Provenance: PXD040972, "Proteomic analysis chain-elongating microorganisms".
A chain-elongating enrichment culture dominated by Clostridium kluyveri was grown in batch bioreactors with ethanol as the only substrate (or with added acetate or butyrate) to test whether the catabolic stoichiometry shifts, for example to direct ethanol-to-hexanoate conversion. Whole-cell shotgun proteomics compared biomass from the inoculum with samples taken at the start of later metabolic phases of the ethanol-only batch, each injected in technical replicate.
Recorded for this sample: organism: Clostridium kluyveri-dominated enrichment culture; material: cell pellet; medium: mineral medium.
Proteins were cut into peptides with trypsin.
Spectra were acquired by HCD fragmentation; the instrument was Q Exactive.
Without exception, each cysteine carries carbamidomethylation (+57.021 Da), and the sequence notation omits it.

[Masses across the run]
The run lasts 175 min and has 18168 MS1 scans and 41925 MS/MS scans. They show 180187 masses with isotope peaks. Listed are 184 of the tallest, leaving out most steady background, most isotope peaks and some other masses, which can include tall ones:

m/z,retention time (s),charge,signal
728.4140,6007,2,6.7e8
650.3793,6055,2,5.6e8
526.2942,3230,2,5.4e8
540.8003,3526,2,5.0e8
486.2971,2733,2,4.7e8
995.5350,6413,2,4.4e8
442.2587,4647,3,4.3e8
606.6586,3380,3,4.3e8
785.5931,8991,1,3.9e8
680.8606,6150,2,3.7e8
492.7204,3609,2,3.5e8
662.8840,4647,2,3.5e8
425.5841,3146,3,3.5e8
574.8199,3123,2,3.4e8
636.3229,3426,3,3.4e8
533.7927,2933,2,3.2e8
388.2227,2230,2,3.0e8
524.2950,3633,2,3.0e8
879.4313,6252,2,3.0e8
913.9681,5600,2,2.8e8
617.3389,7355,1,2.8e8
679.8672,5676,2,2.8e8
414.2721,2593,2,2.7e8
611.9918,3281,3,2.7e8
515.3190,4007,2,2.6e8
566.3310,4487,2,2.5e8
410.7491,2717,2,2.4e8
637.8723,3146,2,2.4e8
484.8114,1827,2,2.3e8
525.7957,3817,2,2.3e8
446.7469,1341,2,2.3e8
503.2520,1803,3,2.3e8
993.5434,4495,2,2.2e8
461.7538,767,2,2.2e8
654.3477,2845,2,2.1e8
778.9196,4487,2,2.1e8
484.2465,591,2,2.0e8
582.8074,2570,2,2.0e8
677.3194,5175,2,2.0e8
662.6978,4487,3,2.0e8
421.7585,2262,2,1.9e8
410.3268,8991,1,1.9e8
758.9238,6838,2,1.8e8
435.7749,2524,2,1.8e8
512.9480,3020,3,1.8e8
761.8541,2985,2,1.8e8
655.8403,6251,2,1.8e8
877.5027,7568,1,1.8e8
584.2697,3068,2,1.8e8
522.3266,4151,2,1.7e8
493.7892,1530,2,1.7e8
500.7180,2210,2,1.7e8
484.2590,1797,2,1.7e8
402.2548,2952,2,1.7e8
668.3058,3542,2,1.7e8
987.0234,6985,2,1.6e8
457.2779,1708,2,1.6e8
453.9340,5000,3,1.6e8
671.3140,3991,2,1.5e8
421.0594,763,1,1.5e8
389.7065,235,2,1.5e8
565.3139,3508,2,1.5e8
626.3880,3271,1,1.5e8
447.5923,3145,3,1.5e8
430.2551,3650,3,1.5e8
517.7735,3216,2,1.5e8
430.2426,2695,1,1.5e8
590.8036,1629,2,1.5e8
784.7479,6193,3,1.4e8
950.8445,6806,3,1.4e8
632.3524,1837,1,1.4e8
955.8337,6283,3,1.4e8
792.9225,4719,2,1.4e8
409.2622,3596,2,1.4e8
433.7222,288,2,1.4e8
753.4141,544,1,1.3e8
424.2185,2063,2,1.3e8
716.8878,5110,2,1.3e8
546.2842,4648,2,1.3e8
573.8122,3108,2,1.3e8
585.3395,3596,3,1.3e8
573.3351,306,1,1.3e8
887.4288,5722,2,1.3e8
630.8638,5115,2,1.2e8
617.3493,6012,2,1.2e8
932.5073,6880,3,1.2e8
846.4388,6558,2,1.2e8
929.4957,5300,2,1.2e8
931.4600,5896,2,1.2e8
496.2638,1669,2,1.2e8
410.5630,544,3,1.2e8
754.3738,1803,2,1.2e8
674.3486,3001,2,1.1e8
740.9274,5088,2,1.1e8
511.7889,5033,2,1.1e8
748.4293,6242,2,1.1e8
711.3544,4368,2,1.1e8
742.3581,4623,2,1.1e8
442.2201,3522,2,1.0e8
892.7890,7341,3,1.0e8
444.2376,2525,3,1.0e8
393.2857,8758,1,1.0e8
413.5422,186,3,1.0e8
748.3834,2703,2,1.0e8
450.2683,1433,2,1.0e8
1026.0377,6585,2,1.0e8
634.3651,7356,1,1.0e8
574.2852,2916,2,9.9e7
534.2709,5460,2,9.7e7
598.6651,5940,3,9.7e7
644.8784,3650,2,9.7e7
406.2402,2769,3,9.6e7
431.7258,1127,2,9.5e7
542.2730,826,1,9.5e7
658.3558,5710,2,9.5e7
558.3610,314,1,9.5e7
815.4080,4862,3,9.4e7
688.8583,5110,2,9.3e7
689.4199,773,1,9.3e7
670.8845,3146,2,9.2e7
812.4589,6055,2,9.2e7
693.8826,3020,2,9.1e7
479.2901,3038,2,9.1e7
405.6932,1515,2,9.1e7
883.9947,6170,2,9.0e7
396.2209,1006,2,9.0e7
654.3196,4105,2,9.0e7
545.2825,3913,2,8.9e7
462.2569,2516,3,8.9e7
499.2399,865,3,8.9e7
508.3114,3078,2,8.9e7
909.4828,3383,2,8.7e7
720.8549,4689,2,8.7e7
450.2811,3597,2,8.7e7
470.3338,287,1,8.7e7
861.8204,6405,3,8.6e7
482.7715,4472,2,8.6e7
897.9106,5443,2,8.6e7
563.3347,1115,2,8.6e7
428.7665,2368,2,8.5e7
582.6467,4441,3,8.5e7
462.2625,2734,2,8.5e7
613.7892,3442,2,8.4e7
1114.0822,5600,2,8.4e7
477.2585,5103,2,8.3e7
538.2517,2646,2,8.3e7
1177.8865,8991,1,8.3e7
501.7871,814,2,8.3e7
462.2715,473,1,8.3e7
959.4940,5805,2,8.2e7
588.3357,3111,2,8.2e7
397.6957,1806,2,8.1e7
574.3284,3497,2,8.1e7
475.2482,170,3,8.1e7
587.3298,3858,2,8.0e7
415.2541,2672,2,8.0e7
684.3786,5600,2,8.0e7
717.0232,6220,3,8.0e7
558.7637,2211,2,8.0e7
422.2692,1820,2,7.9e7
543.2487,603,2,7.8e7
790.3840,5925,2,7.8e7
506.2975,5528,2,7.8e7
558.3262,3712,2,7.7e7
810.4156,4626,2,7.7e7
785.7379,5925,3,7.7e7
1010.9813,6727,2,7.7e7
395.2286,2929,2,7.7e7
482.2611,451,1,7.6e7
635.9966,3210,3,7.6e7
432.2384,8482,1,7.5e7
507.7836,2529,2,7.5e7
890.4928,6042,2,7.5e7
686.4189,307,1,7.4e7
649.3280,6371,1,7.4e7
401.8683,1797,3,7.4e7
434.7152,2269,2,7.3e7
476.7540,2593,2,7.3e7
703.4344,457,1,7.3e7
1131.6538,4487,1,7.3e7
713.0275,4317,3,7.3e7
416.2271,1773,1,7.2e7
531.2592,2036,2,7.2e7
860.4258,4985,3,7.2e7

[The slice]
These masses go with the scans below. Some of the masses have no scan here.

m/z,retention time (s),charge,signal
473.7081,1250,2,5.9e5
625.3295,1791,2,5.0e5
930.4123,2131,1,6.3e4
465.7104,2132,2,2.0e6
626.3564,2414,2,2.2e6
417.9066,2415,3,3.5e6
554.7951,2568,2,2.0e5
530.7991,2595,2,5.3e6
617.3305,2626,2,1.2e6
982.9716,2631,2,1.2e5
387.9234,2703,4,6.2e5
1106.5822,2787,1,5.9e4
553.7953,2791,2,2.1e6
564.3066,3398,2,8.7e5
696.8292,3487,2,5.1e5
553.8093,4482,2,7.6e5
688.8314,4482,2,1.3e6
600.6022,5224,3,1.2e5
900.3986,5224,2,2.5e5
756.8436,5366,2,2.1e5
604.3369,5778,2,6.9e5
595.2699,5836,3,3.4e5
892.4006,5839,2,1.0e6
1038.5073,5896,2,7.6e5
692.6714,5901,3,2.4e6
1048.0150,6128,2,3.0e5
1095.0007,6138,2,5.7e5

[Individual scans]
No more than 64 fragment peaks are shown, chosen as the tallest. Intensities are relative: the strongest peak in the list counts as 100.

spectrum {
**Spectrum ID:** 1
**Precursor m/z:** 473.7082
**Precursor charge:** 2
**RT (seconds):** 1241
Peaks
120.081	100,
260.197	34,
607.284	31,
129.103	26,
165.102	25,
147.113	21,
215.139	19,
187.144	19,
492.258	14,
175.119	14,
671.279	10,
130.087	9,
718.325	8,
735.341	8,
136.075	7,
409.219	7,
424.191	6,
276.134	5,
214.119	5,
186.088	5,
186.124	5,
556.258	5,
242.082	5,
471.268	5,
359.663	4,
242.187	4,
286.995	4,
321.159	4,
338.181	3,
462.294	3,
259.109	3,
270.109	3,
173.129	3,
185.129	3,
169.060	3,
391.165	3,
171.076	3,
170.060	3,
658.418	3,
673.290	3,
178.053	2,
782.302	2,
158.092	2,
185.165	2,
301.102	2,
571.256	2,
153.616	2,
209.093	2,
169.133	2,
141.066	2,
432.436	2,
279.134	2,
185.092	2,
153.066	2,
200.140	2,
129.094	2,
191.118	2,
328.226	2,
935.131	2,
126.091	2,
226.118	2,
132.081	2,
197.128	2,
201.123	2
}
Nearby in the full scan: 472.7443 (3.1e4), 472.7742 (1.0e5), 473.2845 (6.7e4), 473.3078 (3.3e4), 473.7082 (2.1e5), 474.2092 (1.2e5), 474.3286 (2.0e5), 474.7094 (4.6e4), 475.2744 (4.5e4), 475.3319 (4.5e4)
Ions assigned:
* 175.119 = y1
* 338.181 = y2
* 409.219 = y3
* 556.258 = y4
* 671.279 = y5
* 276.134 = b2
* 391.165 = b3
* 158.092 = y1-17
* 321.159 = y2-17
* 492.258 = y4-64
* 607.284 = y5-64
* 735.341 = y6-64
* 782.302 = y6-17
* 259.109 = b2-17
* 120.081 = immonium F
* 136.075 = immonium Y
Hits: {"FQDM[+15.9949]AYR": "confident, 99%"}

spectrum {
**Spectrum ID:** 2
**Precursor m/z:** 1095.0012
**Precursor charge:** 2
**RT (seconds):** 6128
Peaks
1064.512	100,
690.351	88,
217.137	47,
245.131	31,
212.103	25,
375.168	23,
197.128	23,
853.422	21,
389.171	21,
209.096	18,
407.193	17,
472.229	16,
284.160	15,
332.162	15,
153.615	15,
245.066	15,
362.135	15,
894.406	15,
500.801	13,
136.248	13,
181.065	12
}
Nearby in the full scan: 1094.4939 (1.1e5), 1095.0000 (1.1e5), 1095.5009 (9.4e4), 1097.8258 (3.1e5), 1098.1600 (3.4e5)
Ions assigned:
* 407.193 = y3
* 690.351 = y6
* 853.422 = y7
* 1064.512 = y9
* 245.131 = b2
* 332.162 = b3
* 217.137 = a2
* 212.103 = int PN
* 284.160 = int PSV
* 375.168 = int PNY
Hits: {"MLSSDVSAAFDPNYPSVMEK at M+1": "probable, 90%"}

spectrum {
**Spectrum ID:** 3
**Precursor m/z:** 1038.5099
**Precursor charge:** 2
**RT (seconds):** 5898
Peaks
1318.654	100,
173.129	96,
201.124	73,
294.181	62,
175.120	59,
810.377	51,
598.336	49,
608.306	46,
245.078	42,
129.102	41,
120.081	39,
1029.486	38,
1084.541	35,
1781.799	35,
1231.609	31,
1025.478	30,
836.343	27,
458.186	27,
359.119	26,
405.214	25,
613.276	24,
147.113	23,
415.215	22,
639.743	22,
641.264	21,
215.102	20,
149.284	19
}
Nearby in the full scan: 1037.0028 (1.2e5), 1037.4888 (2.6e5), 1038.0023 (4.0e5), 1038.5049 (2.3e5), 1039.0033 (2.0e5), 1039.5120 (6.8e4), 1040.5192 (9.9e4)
Ions assigned:
* 175.120 = y1
* 598.336 = y4
* 1084.541 = y8
* 1231.609 = y9
* 1318.654 = y10
* 201.124 = b2
* 415.215 = b4
* 608.306 = b11-18^2+
* 173.129 = a2
* 1029.486 = prec-17^2+
* 215.102 = int VD
* 245.078 = int DE
* 359.119 = int DEN
* 458.186 = int VDEN
* 120.081 = immonium F
Hits: {"SLVDENVSFNKEDFYIR at M+1": "probable, 90%"}

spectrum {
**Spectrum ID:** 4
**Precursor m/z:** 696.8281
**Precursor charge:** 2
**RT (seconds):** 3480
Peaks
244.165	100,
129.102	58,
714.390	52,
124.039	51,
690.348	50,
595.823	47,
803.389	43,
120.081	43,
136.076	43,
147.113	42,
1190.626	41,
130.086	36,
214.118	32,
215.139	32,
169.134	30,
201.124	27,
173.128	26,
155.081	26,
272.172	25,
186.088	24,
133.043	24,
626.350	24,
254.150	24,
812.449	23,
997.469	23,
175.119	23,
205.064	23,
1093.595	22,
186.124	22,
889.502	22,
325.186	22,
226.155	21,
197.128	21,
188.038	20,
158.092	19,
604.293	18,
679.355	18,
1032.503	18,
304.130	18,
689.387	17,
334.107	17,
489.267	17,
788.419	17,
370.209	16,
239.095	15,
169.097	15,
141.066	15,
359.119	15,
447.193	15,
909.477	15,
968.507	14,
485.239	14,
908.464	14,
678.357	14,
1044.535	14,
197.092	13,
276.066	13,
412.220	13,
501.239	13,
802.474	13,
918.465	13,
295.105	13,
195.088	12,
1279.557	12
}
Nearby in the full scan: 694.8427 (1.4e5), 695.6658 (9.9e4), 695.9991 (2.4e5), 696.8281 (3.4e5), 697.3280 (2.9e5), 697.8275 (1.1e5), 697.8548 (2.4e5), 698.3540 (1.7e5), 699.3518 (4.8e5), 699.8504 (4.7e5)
Ions assigned:
* 147.113 = y1
* 244.165 = y2
* 690.348 = y6
* 1032.503 = y9
* 1279.557 = y11
* 201.124 = b2
* 129.102 = y1-18
* 130.086 = y1-17
* 226.155 = y2-18
* 626.350 = y6-64
* 968.507 = y9-64
* 173.128 = a2
* 133.043 = immonium C(cam)
Hits: {"ISCDNLGM[+15.9949]ELPK": "confident, 99%"}

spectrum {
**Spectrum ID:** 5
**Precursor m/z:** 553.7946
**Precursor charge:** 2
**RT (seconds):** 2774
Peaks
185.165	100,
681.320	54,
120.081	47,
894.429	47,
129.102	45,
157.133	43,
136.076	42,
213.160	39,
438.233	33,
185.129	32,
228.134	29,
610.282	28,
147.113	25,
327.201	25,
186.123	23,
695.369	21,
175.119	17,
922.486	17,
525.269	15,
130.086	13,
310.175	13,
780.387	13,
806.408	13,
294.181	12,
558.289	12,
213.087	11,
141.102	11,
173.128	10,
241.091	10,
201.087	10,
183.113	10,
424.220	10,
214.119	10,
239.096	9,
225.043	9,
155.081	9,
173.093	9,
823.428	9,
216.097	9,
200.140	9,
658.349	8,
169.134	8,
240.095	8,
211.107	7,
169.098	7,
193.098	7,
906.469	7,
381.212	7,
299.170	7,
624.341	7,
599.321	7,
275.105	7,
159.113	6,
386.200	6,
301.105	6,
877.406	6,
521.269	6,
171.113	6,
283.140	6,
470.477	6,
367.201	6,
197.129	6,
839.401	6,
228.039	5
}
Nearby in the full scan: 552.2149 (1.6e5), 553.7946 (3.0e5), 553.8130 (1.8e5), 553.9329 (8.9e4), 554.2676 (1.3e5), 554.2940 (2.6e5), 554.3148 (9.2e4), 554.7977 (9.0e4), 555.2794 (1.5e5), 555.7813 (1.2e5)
Ions assigned:
* 147.113 = y1
* 294.181 = y2
* 381.212 = y3
* 438.233 = y4
* 610.282 = y6
* 681.320 = y7
* 780.387 = y8
* 894.429 = y9
* 213.160 = b2
* 327.201 = b3
* 129.102 = y1-18
* 130.086 = y1-17
* 877.406 = y9-17
* 310.175 = b3-17
* 185.165 = a2
* 171.113 = int VA
* 186.123 = int NV-28
* 200.140 = int IN-28
* 214.119 = int NV
* 228.134 = int IN
* 120.081 = immonium F
Hits: {"VINVAGDGSFK": "confident, 99%"}

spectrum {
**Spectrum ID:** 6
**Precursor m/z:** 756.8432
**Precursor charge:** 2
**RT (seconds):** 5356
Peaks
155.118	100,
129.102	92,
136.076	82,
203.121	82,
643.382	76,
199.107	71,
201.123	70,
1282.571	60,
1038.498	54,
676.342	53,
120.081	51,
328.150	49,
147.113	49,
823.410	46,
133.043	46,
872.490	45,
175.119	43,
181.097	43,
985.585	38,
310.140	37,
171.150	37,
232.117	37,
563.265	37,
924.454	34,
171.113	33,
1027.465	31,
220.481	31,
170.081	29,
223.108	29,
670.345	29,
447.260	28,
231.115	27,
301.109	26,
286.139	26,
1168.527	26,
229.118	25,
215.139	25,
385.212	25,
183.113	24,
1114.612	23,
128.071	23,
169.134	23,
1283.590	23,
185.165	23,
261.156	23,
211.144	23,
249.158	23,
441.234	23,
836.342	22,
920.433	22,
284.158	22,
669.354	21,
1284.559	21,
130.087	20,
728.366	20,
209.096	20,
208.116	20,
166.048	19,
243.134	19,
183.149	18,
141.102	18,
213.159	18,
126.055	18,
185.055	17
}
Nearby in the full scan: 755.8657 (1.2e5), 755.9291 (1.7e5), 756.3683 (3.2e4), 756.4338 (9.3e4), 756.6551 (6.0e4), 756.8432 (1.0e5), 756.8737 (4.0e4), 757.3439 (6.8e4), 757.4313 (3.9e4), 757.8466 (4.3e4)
Ions assigned:
* 175.119 = y1
* 563.265 = y4
* 676.342 = y5
* 823.410 = y6
* 924.454 = y7
* 1038.498 = y8
* 1282.571 = y10
* 231.115 = b2
* 203.121 = a2
* 120.081 = immonium F
Hits: {"VMDENTFIEQMR": "confident, 99%"}

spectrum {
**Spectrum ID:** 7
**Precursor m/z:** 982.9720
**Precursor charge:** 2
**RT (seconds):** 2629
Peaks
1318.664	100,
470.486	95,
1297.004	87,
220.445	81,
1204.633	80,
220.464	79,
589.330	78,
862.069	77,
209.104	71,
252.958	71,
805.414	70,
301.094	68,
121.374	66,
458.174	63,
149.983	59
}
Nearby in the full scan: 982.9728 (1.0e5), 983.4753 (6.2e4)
Ions assigned:
* 589.330 = y5
* 805.414 = y7
* 1204.633 = y11
* 1318.664 = y12
Hits: {"SM[+15.9949]ANVQNSAQISEINSQK": "possible, 60%"}

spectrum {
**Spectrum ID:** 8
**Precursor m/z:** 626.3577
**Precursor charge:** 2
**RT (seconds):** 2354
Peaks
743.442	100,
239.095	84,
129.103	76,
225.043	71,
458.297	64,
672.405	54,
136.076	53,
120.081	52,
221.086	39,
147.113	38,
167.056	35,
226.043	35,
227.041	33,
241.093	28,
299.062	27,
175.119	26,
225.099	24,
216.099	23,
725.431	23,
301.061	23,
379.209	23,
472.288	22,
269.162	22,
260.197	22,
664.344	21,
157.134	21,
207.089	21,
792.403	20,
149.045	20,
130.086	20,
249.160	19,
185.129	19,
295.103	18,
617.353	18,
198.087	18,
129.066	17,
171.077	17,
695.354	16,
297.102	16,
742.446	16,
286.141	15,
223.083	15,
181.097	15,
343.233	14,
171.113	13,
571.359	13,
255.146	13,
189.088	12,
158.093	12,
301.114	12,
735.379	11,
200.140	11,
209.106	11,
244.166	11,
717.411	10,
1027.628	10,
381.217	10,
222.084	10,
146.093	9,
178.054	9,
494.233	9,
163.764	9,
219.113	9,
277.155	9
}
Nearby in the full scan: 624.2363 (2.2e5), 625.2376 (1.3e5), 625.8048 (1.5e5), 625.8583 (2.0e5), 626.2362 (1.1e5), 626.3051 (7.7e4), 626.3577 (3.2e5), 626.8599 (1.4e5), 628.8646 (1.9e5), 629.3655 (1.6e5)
Ions assigned:
* 147.113 = y1
* 260.197 = y2
* 458.297 = y4
* 742.446 = y8
* 225.099 = b2
* 695.354 = b8
* 129.103 = y1-18
* 130.086 = y1-17
* 343.233 = y3-18
* 207.089 = b2-18
* 617.353 = prec-18^2+
Hits: {"HSTLAGAGVPTIK": "confident, 99%"}

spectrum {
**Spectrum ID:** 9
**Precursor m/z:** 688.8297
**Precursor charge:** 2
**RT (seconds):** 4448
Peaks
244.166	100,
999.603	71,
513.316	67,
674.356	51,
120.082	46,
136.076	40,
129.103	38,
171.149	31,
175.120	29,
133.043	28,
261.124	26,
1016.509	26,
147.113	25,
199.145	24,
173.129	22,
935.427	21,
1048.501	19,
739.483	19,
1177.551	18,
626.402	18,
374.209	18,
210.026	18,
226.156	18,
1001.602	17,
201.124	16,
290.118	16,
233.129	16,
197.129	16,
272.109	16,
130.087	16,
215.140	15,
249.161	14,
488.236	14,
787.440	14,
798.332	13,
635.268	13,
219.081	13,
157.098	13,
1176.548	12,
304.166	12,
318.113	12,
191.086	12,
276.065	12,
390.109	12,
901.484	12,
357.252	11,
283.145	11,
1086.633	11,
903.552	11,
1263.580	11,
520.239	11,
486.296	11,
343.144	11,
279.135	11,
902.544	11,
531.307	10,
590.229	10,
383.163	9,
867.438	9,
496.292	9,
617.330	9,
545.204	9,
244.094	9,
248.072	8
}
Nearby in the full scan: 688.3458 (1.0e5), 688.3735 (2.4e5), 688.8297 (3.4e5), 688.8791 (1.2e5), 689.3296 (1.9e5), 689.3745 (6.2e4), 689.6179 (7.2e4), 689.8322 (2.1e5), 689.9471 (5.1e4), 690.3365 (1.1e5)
Against scan 4, the neutral mass is about 16.00 Da lighter. Shared peaks include scan 4's b2, y1 and y2. Moved by the same mass: that scan's y6 to 674.356, y9 to 1016.509, y11 to 1263.580.
Ions assigned:
* 147.113 = y1
* 244.166 = y2
* 357.252 = y3
* 486.296 = y4
* 617.330 = y5
* 674.356 = y6
* 787.440 = y7
* 901.484 = y8
* 1016.509 = y9
* 1176.548 = y10
* 1263.580 = y11
* 201.124 = b2
* 590.229 = b5
* 129.103 = y1-18
* 130.087 = y1-17
* 226.156 = y2-18
* 343.144 = b3-18
* 173.129 = a2
* 318.113 = int GME
* 390.109 = int CDN
* 133.043 = immonium C(cam)
Hits: {"ISCDNLGMELPK": "confident, 99%"}

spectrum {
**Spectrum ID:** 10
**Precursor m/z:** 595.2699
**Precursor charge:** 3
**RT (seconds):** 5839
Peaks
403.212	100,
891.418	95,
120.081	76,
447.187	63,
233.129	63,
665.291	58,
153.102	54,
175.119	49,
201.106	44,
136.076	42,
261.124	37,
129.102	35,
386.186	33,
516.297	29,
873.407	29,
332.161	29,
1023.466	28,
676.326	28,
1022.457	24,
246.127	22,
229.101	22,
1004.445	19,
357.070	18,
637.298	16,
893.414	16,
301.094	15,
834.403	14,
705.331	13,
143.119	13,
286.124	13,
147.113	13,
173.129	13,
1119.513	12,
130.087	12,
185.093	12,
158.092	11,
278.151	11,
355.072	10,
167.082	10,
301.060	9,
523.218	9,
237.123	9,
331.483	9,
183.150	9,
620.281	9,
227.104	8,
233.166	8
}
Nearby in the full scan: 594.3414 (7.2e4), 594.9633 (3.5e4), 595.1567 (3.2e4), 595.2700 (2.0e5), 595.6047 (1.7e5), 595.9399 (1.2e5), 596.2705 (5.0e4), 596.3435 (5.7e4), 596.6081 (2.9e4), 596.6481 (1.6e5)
Ions assigned:
* 175.119 = y1
* 403.212 = y3
* 516.297 = y4
* 676.326 = y5
* 834.403 = y7
* 891.418 = y8
* 1022.457 = y9
* 1119.513 = y10
* 261.124 = b2
* 332.161 = b3
* 447.187 = b4
* 665.291 = b6
* 158.092 = y1-17
* 386.186 = y3-17
* 873.407 = y8-18
* 1004.445 = y9-18
* 233.129 = a2
* 637.298 = a6
* 201.106 = int PM-28
* 229.101 = int PM
* 286.124 = int PMG
* 120.081 = immonium F
* 136.076 = immonium Y
* 1023.466 = y9 isotope
Hits: {"PYADFAPMGGTCIPMR": "confident, 99%"}

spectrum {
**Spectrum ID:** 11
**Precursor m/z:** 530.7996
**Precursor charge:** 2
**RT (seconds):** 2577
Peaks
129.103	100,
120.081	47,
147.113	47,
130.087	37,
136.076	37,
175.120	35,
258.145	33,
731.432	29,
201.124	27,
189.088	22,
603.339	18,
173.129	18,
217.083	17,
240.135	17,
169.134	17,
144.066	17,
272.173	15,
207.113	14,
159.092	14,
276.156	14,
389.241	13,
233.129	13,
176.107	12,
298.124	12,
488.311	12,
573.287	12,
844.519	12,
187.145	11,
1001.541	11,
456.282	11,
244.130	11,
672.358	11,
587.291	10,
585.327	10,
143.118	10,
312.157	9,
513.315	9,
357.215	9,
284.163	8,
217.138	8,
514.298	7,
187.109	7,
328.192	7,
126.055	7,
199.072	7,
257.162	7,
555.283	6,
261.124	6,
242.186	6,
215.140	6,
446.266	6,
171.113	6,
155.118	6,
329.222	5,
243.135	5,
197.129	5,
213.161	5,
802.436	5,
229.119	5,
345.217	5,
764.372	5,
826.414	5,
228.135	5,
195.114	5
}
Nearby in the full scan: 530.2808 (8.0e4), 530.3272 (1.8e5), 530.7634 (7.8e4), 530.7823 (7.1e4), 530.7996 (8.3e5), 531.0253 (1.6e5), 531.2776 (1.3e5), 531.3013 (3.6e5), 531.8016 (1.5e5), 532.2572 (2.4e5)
Ions assigned:
* 147.113 = y1
* 276.156 = y2
* 389.241 = y3
* 488.311 = y4
* 603.339 = y5
* 731.432 = y6
* 844.519 = y7
* 217.083 = b2
* 573.287 = b5
* 672.358 = b6
* 129.103 = y1-18
* 130.087 = y1-17
* 258.145 = y2-18
* 585.327 = y5-18
* 357.215 = y6-18^2+
* 199.072 = b2-18
* 312.157 = b3-18
* 555.283 = b5-18
* 189.088 = a2
* 456.282 = int IKDV
Hits: {"DTIKDVLEK": "confident, 99%"}

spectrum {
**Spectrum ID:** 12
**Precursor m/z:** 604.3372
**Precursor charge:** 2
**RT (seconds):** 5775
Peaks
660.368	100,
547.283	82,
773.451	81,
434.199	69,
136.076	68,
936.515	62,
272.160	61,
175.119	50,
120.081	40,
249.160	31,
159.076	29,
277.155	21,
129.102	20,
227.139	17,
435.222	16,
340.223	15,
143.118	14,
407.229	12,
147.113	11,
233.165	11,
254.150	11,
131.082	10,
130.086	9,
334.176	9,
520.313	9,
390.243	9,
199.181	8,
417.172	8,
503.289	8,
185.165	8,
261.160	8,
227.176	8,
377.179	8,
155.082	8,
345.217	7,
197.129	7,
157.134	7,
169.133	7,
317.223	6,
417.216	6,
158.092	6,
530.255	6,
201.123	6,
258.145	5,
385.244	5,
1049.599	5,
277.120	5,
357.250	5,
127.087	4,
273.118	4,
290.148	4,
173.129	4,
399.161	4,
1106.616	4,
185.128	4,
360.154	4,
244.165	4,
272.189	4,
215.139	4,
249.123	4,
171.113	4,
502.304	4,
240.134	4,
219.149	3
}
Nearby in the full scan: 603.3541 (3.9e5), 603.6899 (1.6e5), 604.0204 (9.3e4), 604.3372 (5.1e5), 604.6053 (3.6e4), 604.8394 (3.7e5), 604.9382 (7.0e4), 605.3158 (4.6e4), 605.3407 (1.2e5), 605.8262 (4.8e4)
Ions assigned:
* 175.119 = y1
* 290.148 = y2
* 377.179 = y3
* 434.199 = y4
* 547.283 = y5
* 660.368 = y6
* 773.451 = y7
* 936.515 = y8
* 1049.599 = y9
* 1106.616 = y10
* 159.076 = b2
* 272.160 = b3
* 435.222 = b4
* 158.092 = y1-17
* 273.118 = y2-17
* 360.154 = y3-17
* 417.172 = y4-17
* 530.255 = y5-17
* 254.150 = b3-18
* 417.216 = b4-18
* 131.082 = a2
* 244.165 = a3
* 407.229 = a4
* 143.118 = int GL-28
* 171.113 = int GL
* 199.181 = int LL-28
* 227.176 = int LL
* 240.134 = int LGS-18
* 249.160 = int LY-28
* 258.145 = int LGS
* 277.155 = int LY
* 334.176 = int GLY
* 136.076 = immonium Y
Hits: {"TGLYLLLGSDR": "confident, 99%"}

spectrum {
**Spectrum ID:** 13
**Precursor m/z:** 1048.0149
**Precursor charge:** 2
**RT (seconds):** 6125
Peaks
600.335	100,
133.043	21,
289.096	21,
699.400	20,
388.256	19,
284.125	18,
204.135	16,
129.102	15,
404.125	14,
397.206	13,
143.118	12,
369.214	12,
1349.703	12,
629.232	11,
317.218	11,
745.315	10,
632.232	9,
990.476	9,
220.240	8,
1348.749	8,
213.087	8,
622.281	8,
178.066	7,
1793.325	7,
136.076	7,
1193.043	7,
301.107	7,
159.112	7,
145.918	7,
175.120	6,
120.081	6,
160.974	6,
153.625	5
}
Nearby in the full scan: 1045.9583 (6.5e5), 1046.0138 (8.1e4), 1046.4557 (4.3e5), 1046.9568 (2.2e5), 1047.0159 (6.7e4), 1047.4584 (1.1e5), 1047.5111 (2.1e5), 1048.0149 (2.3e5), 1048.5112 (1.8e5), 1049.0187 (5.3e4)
Ions assigned:
* 204.135 = y2
* 317.218 = y3
* 388.256 = y4
* 600.335 = y6
* 699.400 = y7
* 129.102 = y1-18
* 629.232 = b6-18
* 159.112 = a2
* 213.087 = int PD
* 284.125 = int PDA
* 289.096 = int CQ
* 397.206 = int PDAL
* 404.125 = int CQD
* 120.081 = immonium F
* 133.043 = immonium C(cam)
Hits: {"SVCQDGVSNTFSIVPDALGK at M+1": "probable, 85%", "SVCQDGVSN[+0.9840]TFSIVPDALGK": "unlikely, 5%"}
The extra dalton could be deamidation or an isotope peak.

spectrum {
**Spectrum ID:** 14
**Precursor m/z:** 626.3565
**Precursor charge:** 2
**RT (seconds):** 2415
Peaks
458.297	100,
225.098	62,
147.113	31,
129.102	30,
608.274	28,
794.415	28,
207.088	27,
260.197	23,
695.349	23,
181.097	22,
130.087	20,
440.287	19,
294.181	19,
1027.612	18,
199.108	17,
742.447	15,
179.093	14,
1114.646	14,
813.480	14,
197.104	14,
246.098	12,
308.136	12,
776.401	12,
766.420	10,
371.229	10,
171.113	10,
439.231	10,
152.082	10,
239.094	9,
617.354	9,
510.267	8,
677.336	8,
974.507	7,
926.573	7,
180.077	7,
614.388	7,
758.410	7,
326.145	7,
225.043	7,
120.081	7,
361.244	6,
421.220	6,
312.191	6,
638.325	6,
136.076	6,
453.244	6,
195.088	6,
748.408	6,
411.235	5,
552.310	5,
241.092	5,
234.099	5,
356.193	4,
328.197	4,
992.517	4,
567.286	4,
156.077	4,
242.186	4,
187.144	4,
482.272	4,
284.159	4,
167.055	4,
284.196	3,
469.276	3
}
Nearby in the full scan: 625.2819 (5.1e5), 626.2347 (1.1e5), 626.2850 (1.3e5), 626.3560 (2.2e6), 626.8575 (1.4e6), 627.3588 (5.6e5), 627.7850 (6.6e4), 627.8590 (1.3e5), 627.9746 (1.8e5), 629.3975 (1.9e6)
The same precursor as scan 8. The peaks in common include scan 8's b2, b8, y1, y2, y4 and y8.
Ions assigned:
* 147.113 = y1
* 260.197 = y2
* 361.244 = y3
* 458.297 = y4
* 614.388 = y6
* 742.447 = y8
* 813.480 = y9
* 926.573 = y10
* 1027.612 = y11
* 1114.646 = y12
* 225.098 = b2
* 326.145 = b3
* 439.231 = b4
* 510.267 = b5
* 567.286 = b6
* 638.325 = b7
* 695.349 = b8
* 794.415 = b9
* 992.517 = b11
* 129.102 = y1-18
* 130.087 = y1-17
* 242.186 = y2-18
* 440.287 = y4-18
* 207.088 = b2-18
* 308.136 = b3-18
* 421.220 = b4-18
* 677.336 = b8-18
* 776.401 = b9-18
* 974.507 = b11-18
* 197.104 = a2
* 411.235 = a4
* 482.272 = a5
* 766.420 = a9
* 617.354 = prec-18^2+
* 171.113 = int PT-28
* 181.097 = int PT-18
* 199.108 = int PT
* 294.181 = int PTI-18
* 312.191 = int PTI
Hits: {"HSTLAGAGVPTIK": "confident, 99%"}

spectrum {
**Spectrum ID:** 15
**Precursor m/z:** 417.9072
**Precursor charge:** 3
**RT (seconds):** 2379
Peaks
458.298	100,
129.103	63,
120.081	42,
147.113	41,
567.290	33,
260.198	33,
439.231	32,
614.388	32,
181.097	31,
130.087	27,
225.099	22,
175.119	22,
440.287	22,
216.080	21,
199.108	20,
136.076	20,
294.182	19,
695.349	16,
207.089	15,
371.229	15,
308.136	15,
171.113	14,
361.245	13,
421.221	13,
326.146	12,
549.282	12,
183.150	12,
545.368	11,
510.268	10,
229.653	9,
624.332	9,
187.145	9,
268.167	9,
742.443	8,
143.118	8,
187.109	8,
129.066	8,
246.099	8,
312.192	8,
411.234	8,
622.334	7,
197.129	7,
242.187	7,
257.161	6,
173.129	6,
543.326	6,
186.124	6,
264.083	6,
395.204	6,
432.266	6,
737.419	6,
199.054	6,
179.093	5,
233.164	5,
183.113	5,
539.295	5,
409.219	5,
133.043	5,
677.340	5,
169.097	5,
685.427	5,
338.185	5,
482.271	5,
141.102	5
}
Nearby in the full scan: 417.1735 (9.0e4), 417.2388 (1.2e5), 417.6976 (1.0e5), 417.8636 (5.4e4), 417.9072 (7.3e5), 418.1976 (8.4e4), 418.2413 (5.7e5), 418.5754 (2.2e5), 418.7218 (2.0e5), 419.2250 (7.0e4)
Same neutral mass as scan 8, in a different charge state and at about the same time. Recurring here: that scan's b2, b8, y1, y2, y4 and y8.
Ions assigned:
* 147.113 = y1
* 260.198 = y2
* 361.245 = y3
* 458.298 = y4
* 229.653 = y4^2+
* 614.388 = y6
* 685.427 = y7
* 742.443 = y8
* 225.099 = b2
* 326.146 = b3
* 439.231 = b4
* 510.268 = b5
* 567.290 = b6
* 695.349 = b8
* 129.103 = y1-18
* 130.087 = y1-17
* 242.187 = y2-18
* 440.287 = y4-18
* 207.089 = b2-18
* 308.136 = b3-18
* 421.221 = b4-18
* 549.282 = b6-18
* 677.340 = b8-18
* 411.234 = a4
* 482.271 = a5
* 539.295 = a6
* 129.066 = int AG
* 171.113 = int PT-28
* 181.097 = int PT-18
* 197.129 = int VP
* 199.108 = int PT
* 294.182 = int PTI-18
* 312.192 = int PTI
Hits: {"HSTLAGAGVPTIK": "confident, 99%"}

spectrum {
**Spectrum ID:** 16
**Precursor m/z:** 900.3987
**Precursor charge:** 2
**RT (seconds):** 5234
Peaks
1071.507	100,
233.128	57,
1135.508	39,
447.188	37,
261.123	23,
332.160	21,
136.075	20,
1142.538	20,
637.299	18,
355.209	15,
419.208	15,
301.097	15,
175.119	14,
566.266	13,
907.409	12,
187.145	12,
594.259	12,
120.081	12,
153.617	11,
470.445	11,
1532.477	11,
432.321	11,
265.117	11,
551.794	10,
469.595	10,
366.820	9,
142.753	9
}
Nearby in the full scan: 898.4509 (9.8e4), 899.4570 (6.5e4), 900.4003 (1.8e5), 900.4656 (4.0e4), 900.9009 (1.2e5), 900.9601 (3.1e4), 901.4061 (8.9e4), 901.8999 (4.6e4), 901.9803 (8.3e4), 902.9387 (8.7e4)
Compared with scan 10, the neutral mass is about 15.99 Da heavier. The peaks in common include scan 10's b2, b3, b4 and y1. Shifted by that mass: that scan's y3 to 419.208, y8 to 907.409, y10 to 1135.508.
Ions assigned:
* 175.119 = y1
* 419.208 = y3
* 907.409 = y8
* 1135.508 = y10
* 261.123 = b2
* 332.160 = b3
* 447.188 = b4
* 594.259 = b5
* 355.209 = y3-64
* 1071.507 = y10-64
* 1142.538 = y11-64
* 233.128 = a2
* 120.081 = immonium F
* 136.075 = immonium Y
Hits: {"PYADFAPMGGTCIPM[+15.9949]R": "confident, 99%"}

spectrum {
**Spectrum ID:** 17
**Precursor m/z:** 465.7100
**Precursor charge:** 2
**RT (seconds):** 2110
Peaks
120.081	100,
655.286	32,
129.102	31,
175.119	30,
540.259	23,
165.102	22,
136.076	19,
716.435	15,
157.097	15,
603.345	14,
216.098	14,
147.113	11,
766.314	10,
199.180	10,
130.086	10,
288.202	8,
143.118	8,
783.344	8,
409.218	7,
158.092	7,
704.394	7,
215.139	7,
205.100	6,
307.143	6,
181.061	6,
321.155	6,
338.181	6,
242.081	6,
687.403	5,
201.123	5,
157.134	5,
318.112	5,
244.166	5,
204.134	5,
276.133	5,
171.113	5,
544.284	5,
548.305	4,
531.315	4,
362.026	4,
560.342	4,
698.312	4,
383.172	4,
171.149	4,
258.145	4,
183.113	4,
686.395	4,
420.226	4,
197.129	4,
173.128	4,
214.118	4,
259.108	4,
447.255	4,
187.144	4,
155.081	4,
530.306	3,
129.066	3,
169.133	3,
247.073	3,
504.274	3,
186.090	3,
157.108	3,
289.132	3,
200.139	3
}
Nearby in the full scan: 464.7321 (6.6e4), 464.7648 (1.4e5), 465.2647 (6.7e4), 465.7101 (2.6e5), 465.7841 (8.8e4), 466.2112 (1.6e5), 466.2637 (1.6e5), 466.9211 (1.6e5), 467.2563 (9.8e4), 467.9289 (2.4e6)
Compared with scan 1, this peptide measures about 16.00 Da lighter. Recurring here: scan 1's b2, y1, y2 and y3. Moved by the same mass: that scan's y4 to 540.259, y5 to 655.286.
Ions assigned:
* 175.119 = y1
* 338.181 = y2
* 409.218 = y3
* 540.259 = y4
* 655.286 = y5
* 783.344 = y6
* 276.133 = b2
* 157.108 = y1-18
* 158.092 = y1-17
* 321.155 = y2-17
* 766.314 = y6-17
* 383.172 = y6-18^2+
* 259.108 = b2-17
* 247.073 = int DM
* 318.112 = int DMA
* 120.081 = immonium F
* 136.076 = immonium Y
Hits: {"FQDMAYR": "confident, 99%"}

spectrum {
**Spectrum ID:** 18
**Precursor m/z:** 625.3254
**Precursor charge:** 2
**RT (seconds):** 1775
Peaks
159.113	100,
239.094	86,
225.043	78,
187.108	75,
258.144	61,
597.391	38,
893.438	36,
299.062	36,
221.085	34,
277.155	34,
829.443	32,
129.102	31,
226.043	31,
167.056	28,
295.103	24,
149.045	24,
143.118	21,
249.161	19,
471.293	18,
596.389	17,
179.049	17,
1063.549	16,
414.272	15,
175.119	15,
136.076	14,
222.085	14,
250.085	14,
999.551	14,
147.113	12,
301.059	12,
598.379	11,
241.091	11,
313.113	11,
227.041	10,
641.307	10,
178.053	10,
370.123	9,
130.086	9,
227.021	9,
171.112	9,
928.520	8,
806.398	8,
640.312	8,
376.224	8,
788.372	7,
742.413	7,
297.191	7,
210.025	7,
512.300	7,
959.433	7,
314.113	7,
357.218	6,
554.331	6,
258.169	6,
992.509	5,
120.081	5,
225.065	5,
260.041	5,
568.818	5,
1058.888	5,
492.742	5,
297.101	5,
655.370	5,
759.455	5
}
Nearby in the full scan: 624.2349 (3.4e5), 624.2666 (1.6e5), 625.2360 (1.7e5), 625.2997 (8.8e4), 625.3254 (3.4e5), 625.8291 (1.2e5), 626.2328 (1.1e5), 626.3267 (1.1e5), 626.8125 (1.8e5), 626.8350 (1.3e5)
Ions assigned:
* 147.113 = y1
* 414.272 = y4
* 471.293 = y5
* 806.398 = y8
* 893.438 = y9
* 992.509 = y10
* 1063.549 = y11
* 187.108 = b2
* 258.144 = b3
* 357.218 = b4
* 129.102 = y1-18
* 130.086 = y1-17
* 554.331 = y6-64
* 742.413 = y8-64
* 829.443 = y9-64
* 999.551 = y11-64
* 159.113 = a2
Hits: {"SVAVSSTM[+15.9949]GPGIK": "confident, 99%"}

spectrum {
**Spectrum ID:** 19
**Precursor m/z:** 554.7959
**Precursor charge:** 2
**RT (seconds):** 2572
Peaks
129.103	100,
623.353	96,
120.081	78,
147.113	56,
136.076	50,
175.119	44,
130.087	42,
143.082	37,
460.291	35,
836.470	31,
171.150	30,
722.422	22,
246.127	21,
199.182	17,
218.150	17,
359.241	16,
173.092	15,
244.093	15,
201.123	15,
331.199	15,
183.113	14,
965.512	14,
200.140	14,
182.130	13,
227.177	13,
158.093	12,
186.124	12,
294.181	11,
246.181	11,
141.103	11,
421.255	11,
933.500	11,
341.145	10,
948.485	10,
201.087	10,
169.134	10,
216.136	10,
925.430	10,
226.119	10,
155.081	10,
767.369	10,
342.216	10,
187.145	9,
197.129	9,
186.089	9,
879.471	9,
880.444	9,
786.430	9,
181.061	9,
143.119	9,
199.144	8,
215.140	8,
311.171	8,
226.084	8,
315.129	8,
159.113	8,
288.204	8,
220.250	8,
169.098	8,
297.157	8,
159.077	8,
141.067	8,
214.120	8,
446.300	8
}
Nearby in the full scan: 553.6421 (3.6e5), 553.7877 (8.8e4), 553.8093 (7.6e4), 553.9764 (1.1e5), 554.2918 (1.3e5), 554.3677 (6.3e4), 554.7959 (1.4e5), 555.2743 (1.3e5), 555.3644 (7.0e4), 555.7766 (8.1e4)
Ions assigned: no assignments
Hits: not identified

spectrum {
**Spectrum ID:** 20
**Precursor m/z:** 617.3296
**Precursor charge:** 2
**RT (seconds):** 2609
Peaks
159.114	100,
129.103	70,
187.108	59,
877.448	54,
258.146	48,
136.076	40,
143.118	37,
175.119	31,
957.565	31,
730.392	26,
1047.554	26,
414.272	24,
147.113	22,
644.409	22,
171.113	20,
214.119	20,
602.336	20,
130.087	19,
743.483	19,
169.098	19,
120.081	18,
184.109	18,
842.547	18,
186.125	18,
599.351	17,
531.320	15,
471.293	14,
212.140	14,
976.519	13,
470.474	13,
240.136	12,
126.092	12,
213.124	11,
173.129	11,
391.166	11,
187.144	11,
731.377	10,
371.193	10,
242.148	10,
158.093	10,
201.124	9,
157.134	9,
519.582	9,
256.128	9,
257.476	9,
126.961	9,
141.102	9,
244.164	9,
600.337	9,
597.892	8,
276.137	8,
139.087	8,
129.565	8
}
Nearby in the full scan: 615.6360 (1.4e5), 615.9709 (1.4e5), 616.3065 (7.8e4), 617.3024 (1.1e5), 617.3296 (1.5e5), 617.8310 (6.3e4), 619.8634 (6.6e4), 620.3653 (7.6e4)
Against scan 18, this peptide measures about 15.99 Da lighter. Recurring here: that scan's b2, b3, y1, y4 and y5. Moved by the same mass: scan 18's y9 to 877.448, y10 to 976.519, y11 to 1047.554.
Ions assigned:
* 147.113 = y1
* 414.272 = y4
* 471.293 = y5
* 602.336 = y6
* 877.448 = y9
* 976.519 = y10
* 1047.554 = y11
* 187.108 = b2
* 258.146 = b3
* 129.103 = y1-18
* 130.087 = y1-17
* 169.098 = b2-18
* 240.136 = b3-18
* 159.114 = a2
Hits: {"SVAVSSTMGPGIK": "confident, 99%"}

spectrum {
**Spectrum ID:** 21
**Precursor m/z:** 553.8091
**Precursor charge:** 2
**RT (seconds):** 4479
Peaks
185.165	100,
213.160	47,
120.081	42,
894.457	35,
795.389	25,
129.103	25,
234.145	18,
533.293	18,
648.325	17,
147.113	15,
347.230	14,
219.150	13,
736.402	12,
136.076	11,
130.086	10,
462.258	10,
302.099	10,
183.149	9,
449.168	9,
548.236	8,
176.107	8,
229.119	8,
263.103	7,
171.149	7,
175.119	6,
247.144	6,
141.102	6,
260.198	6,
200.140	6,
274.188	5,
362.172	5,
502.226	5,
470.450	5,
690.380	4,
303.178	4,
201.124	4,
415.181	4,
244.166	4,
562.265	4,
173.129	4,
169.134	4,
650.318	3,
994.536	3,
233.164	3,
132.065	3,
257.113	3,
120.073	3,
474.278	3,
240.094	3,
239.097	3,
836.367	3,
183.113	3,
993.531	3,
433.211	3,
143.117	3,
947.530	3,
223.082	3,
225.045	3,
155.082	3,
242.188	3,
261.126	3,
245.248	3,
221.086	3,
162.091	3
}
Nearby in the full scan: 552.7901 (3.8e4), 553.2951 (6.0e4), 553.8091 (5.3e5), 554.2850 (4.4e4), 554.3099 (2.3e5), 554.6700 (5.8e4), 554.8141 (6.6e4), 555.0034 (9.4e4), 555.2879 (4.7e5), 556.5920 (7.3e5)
Ions assigned:
* 147.113 = y1
* 234.145 = y2
* 347.230 = y3
* 462.258 = y4
* 533.293 = y5
* 648.325 = y6
* 795.389 = y7
* 894.457 = y8
* 993.531 = y9
* 213.160 = b2
* 129.103 = y1-18
* 130.086 = y1-17
* 185.165 = a2
* 173.129 = int LS-28
* 183.113 = int LS-18
* 201.124 = int LS
* 219.150 = int VF-28
* 229.119 = int DL
* 247.144 = int VF
* 263.103 = int FD
* 302.099 = int DAD
* 362.172 = int VFD
* 415.181 = int DADL
* 433.211 = int VFDA
* 449.168 = int FDAD
* 120.081 = immonium F
* 994.536 = y9 isotope
Hits: {"IVVFDADLSK": "confident, 99%"}

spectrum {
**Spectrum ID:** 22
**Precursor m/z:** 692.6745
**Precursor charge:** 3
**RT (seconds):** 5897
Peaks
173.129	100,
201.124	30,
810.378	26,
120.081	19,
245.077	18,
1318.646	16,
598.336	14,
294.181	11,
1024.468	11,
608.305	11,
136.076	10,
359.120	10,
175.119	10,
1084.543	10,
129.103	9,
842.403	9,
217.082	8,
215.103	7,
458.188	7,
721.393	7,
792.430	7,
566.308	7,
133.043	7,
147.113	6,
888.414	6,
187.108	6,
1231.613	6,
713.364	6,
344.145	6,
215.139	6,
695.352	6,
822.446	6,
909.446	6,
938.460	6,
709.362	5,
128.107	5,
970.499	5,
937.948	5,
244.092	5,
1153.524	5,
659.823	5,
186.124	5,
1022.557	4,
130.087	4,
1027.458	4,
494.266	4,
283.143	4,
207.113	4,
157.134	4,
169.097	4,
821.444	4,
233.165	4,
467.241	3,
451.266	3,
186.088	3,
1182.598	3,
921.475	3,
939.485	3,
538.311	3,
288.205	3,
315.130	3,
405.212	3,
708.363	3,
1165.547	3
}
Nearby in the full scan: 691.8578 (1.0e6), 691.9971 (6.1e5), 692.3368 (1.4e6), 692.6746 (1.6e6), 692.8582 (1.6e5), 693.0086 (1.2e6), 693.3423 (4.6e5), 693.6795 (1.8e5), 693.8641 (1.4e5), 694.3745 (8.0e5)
Ions assigned:
* 175.119 = y1
* 288.205 = y2
* 451.266 = y3
* 598.336 = y4
* 713.364 = y5
* 842.403 = y6
* 970.499 = y7
* 1084.543 = y8
* 1231.613 = y9
* 1318.646 = y10
* 659.823 = y10^2+
* 709.362 = y11^2+
* 888.414 = y14^2+
* 937.948 = y15^2+
* 201.124 = b2
* 695.352 = y5-18
* 608.305 = b11-18^2+
* 173.129 = a2
* 169.097 = int VS-18
* 187.108 = int VS
* 215.103 = int VD
* 217.082 = int DE-28
* 244.092 = int EN
* 245.077 = int DE
* 344.145 = int VDE
* 359.120 = int DEN
* 458.188 = int VDEN
* 120.081 = immonium F
* 136.076 = immonium Y
Hits: {"SLVDENVSFNKEDFYIR at M+1": "confident, 99%"}

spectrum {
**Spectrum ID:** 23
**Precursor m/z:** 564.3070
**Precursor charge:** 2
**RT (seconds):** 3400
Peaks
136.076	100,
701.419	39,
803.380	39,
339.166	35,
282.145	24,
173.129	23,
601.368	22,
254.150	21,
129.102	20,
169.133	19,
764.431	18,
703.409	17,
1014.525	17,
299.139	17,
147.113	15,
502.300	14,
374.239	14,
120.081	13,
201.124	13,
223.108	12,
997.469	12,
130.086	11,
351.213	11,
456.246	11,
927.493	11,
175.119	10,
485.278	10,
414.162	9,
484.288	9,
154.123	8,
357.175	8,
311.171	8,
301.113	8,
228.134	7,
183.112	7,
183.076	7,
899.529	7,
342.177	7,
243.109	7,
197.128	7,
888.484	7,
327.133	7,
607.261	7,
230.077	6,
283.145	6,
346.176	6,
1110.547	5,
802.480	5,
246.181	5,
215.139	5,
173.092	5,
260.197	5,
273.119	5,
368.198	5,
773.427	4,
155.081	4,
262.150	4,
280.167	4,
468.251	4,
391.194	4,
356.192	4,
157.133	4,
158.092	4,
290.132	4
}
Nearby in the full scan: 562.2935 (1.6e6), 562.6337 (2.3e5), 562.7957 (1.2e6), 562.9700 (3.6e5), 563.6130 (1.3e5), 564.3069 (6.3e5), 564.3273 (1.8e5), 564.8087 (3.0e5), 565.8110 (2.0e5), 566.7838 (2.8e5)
Ions assigned:
* 147.113 = y1
* 260.197 = y2
* 374.239 = y3
* 502.300 = y4
* 601.368 = y5
* 764.431 = y6
* 927.493 = y7
* 1014.525 = y8
* 201.124 = b2
* 129.102 = y1-18
* 130.086 = y1-17
* 484.288 = y4-18
* 183.112 = b2-18
* 346.176 = b3-18
* 173.129 = a2
* 342.177 = int VQN
* 356.192 = int QNL
* 136.076 = immonium Y
Hits: {"ISYYVQNLK": "confident, 99%"}

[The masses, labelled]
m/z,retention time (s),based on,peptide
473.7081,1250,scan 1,FQDM[+15.9949]AYR
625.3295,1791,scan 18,SVAVSSTM[+15.9949]GPGIK
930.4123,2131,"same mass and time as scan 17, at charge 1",FQDMAYR
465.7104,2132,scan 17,FQDMAYR
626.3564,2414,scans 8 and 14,HSTLAGAGVPTIK
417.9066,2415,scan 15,HSTLAGAGVPTIK
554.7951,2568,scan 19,unassigned
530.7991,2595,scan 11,DTIKDVLEK
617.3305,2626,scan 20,SVAVSSTMGPGIK
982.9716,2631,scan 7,SM[+15.9949]ANVQNSAQISEINSQK (uncertain)
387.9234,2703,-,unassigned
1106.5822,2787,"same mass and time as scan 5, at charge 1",VINVAGDGSFK
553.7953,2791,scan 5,VINVAGDGSFK
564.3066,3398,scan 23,ISYYVQNLK
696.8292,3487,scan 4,ISCDNLGM[+15.9949]ELPK
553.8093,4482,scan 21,IVVFDADLSK
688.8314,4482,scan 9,ISCDNLGMELPK
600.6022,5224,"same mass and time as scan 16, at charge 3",PYADFAPMGGTCIPM[+15.9949]R
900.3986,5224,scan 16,PYADFAPMGGTCIPM[+15.9949]R
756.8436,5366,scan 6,VMDENTFIEQMR
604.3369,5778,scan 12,TGLYLLLGSDR
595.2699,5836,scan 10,PYADFAPMGGTCIPMR
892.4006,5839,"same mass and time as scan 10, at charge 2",PYADFAPMGGTCIPMR
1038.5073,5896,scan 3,SLVDENVSFNKEDFYIR at M+1
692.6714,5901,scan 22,SLVDENVSFNKEDFYIR at M+1
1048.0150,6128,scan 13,SVCQDGVSNTFSIVPDALGK at M+1
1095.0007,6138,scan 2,MLSSDVSAAFDPNYPSVMEK at M+1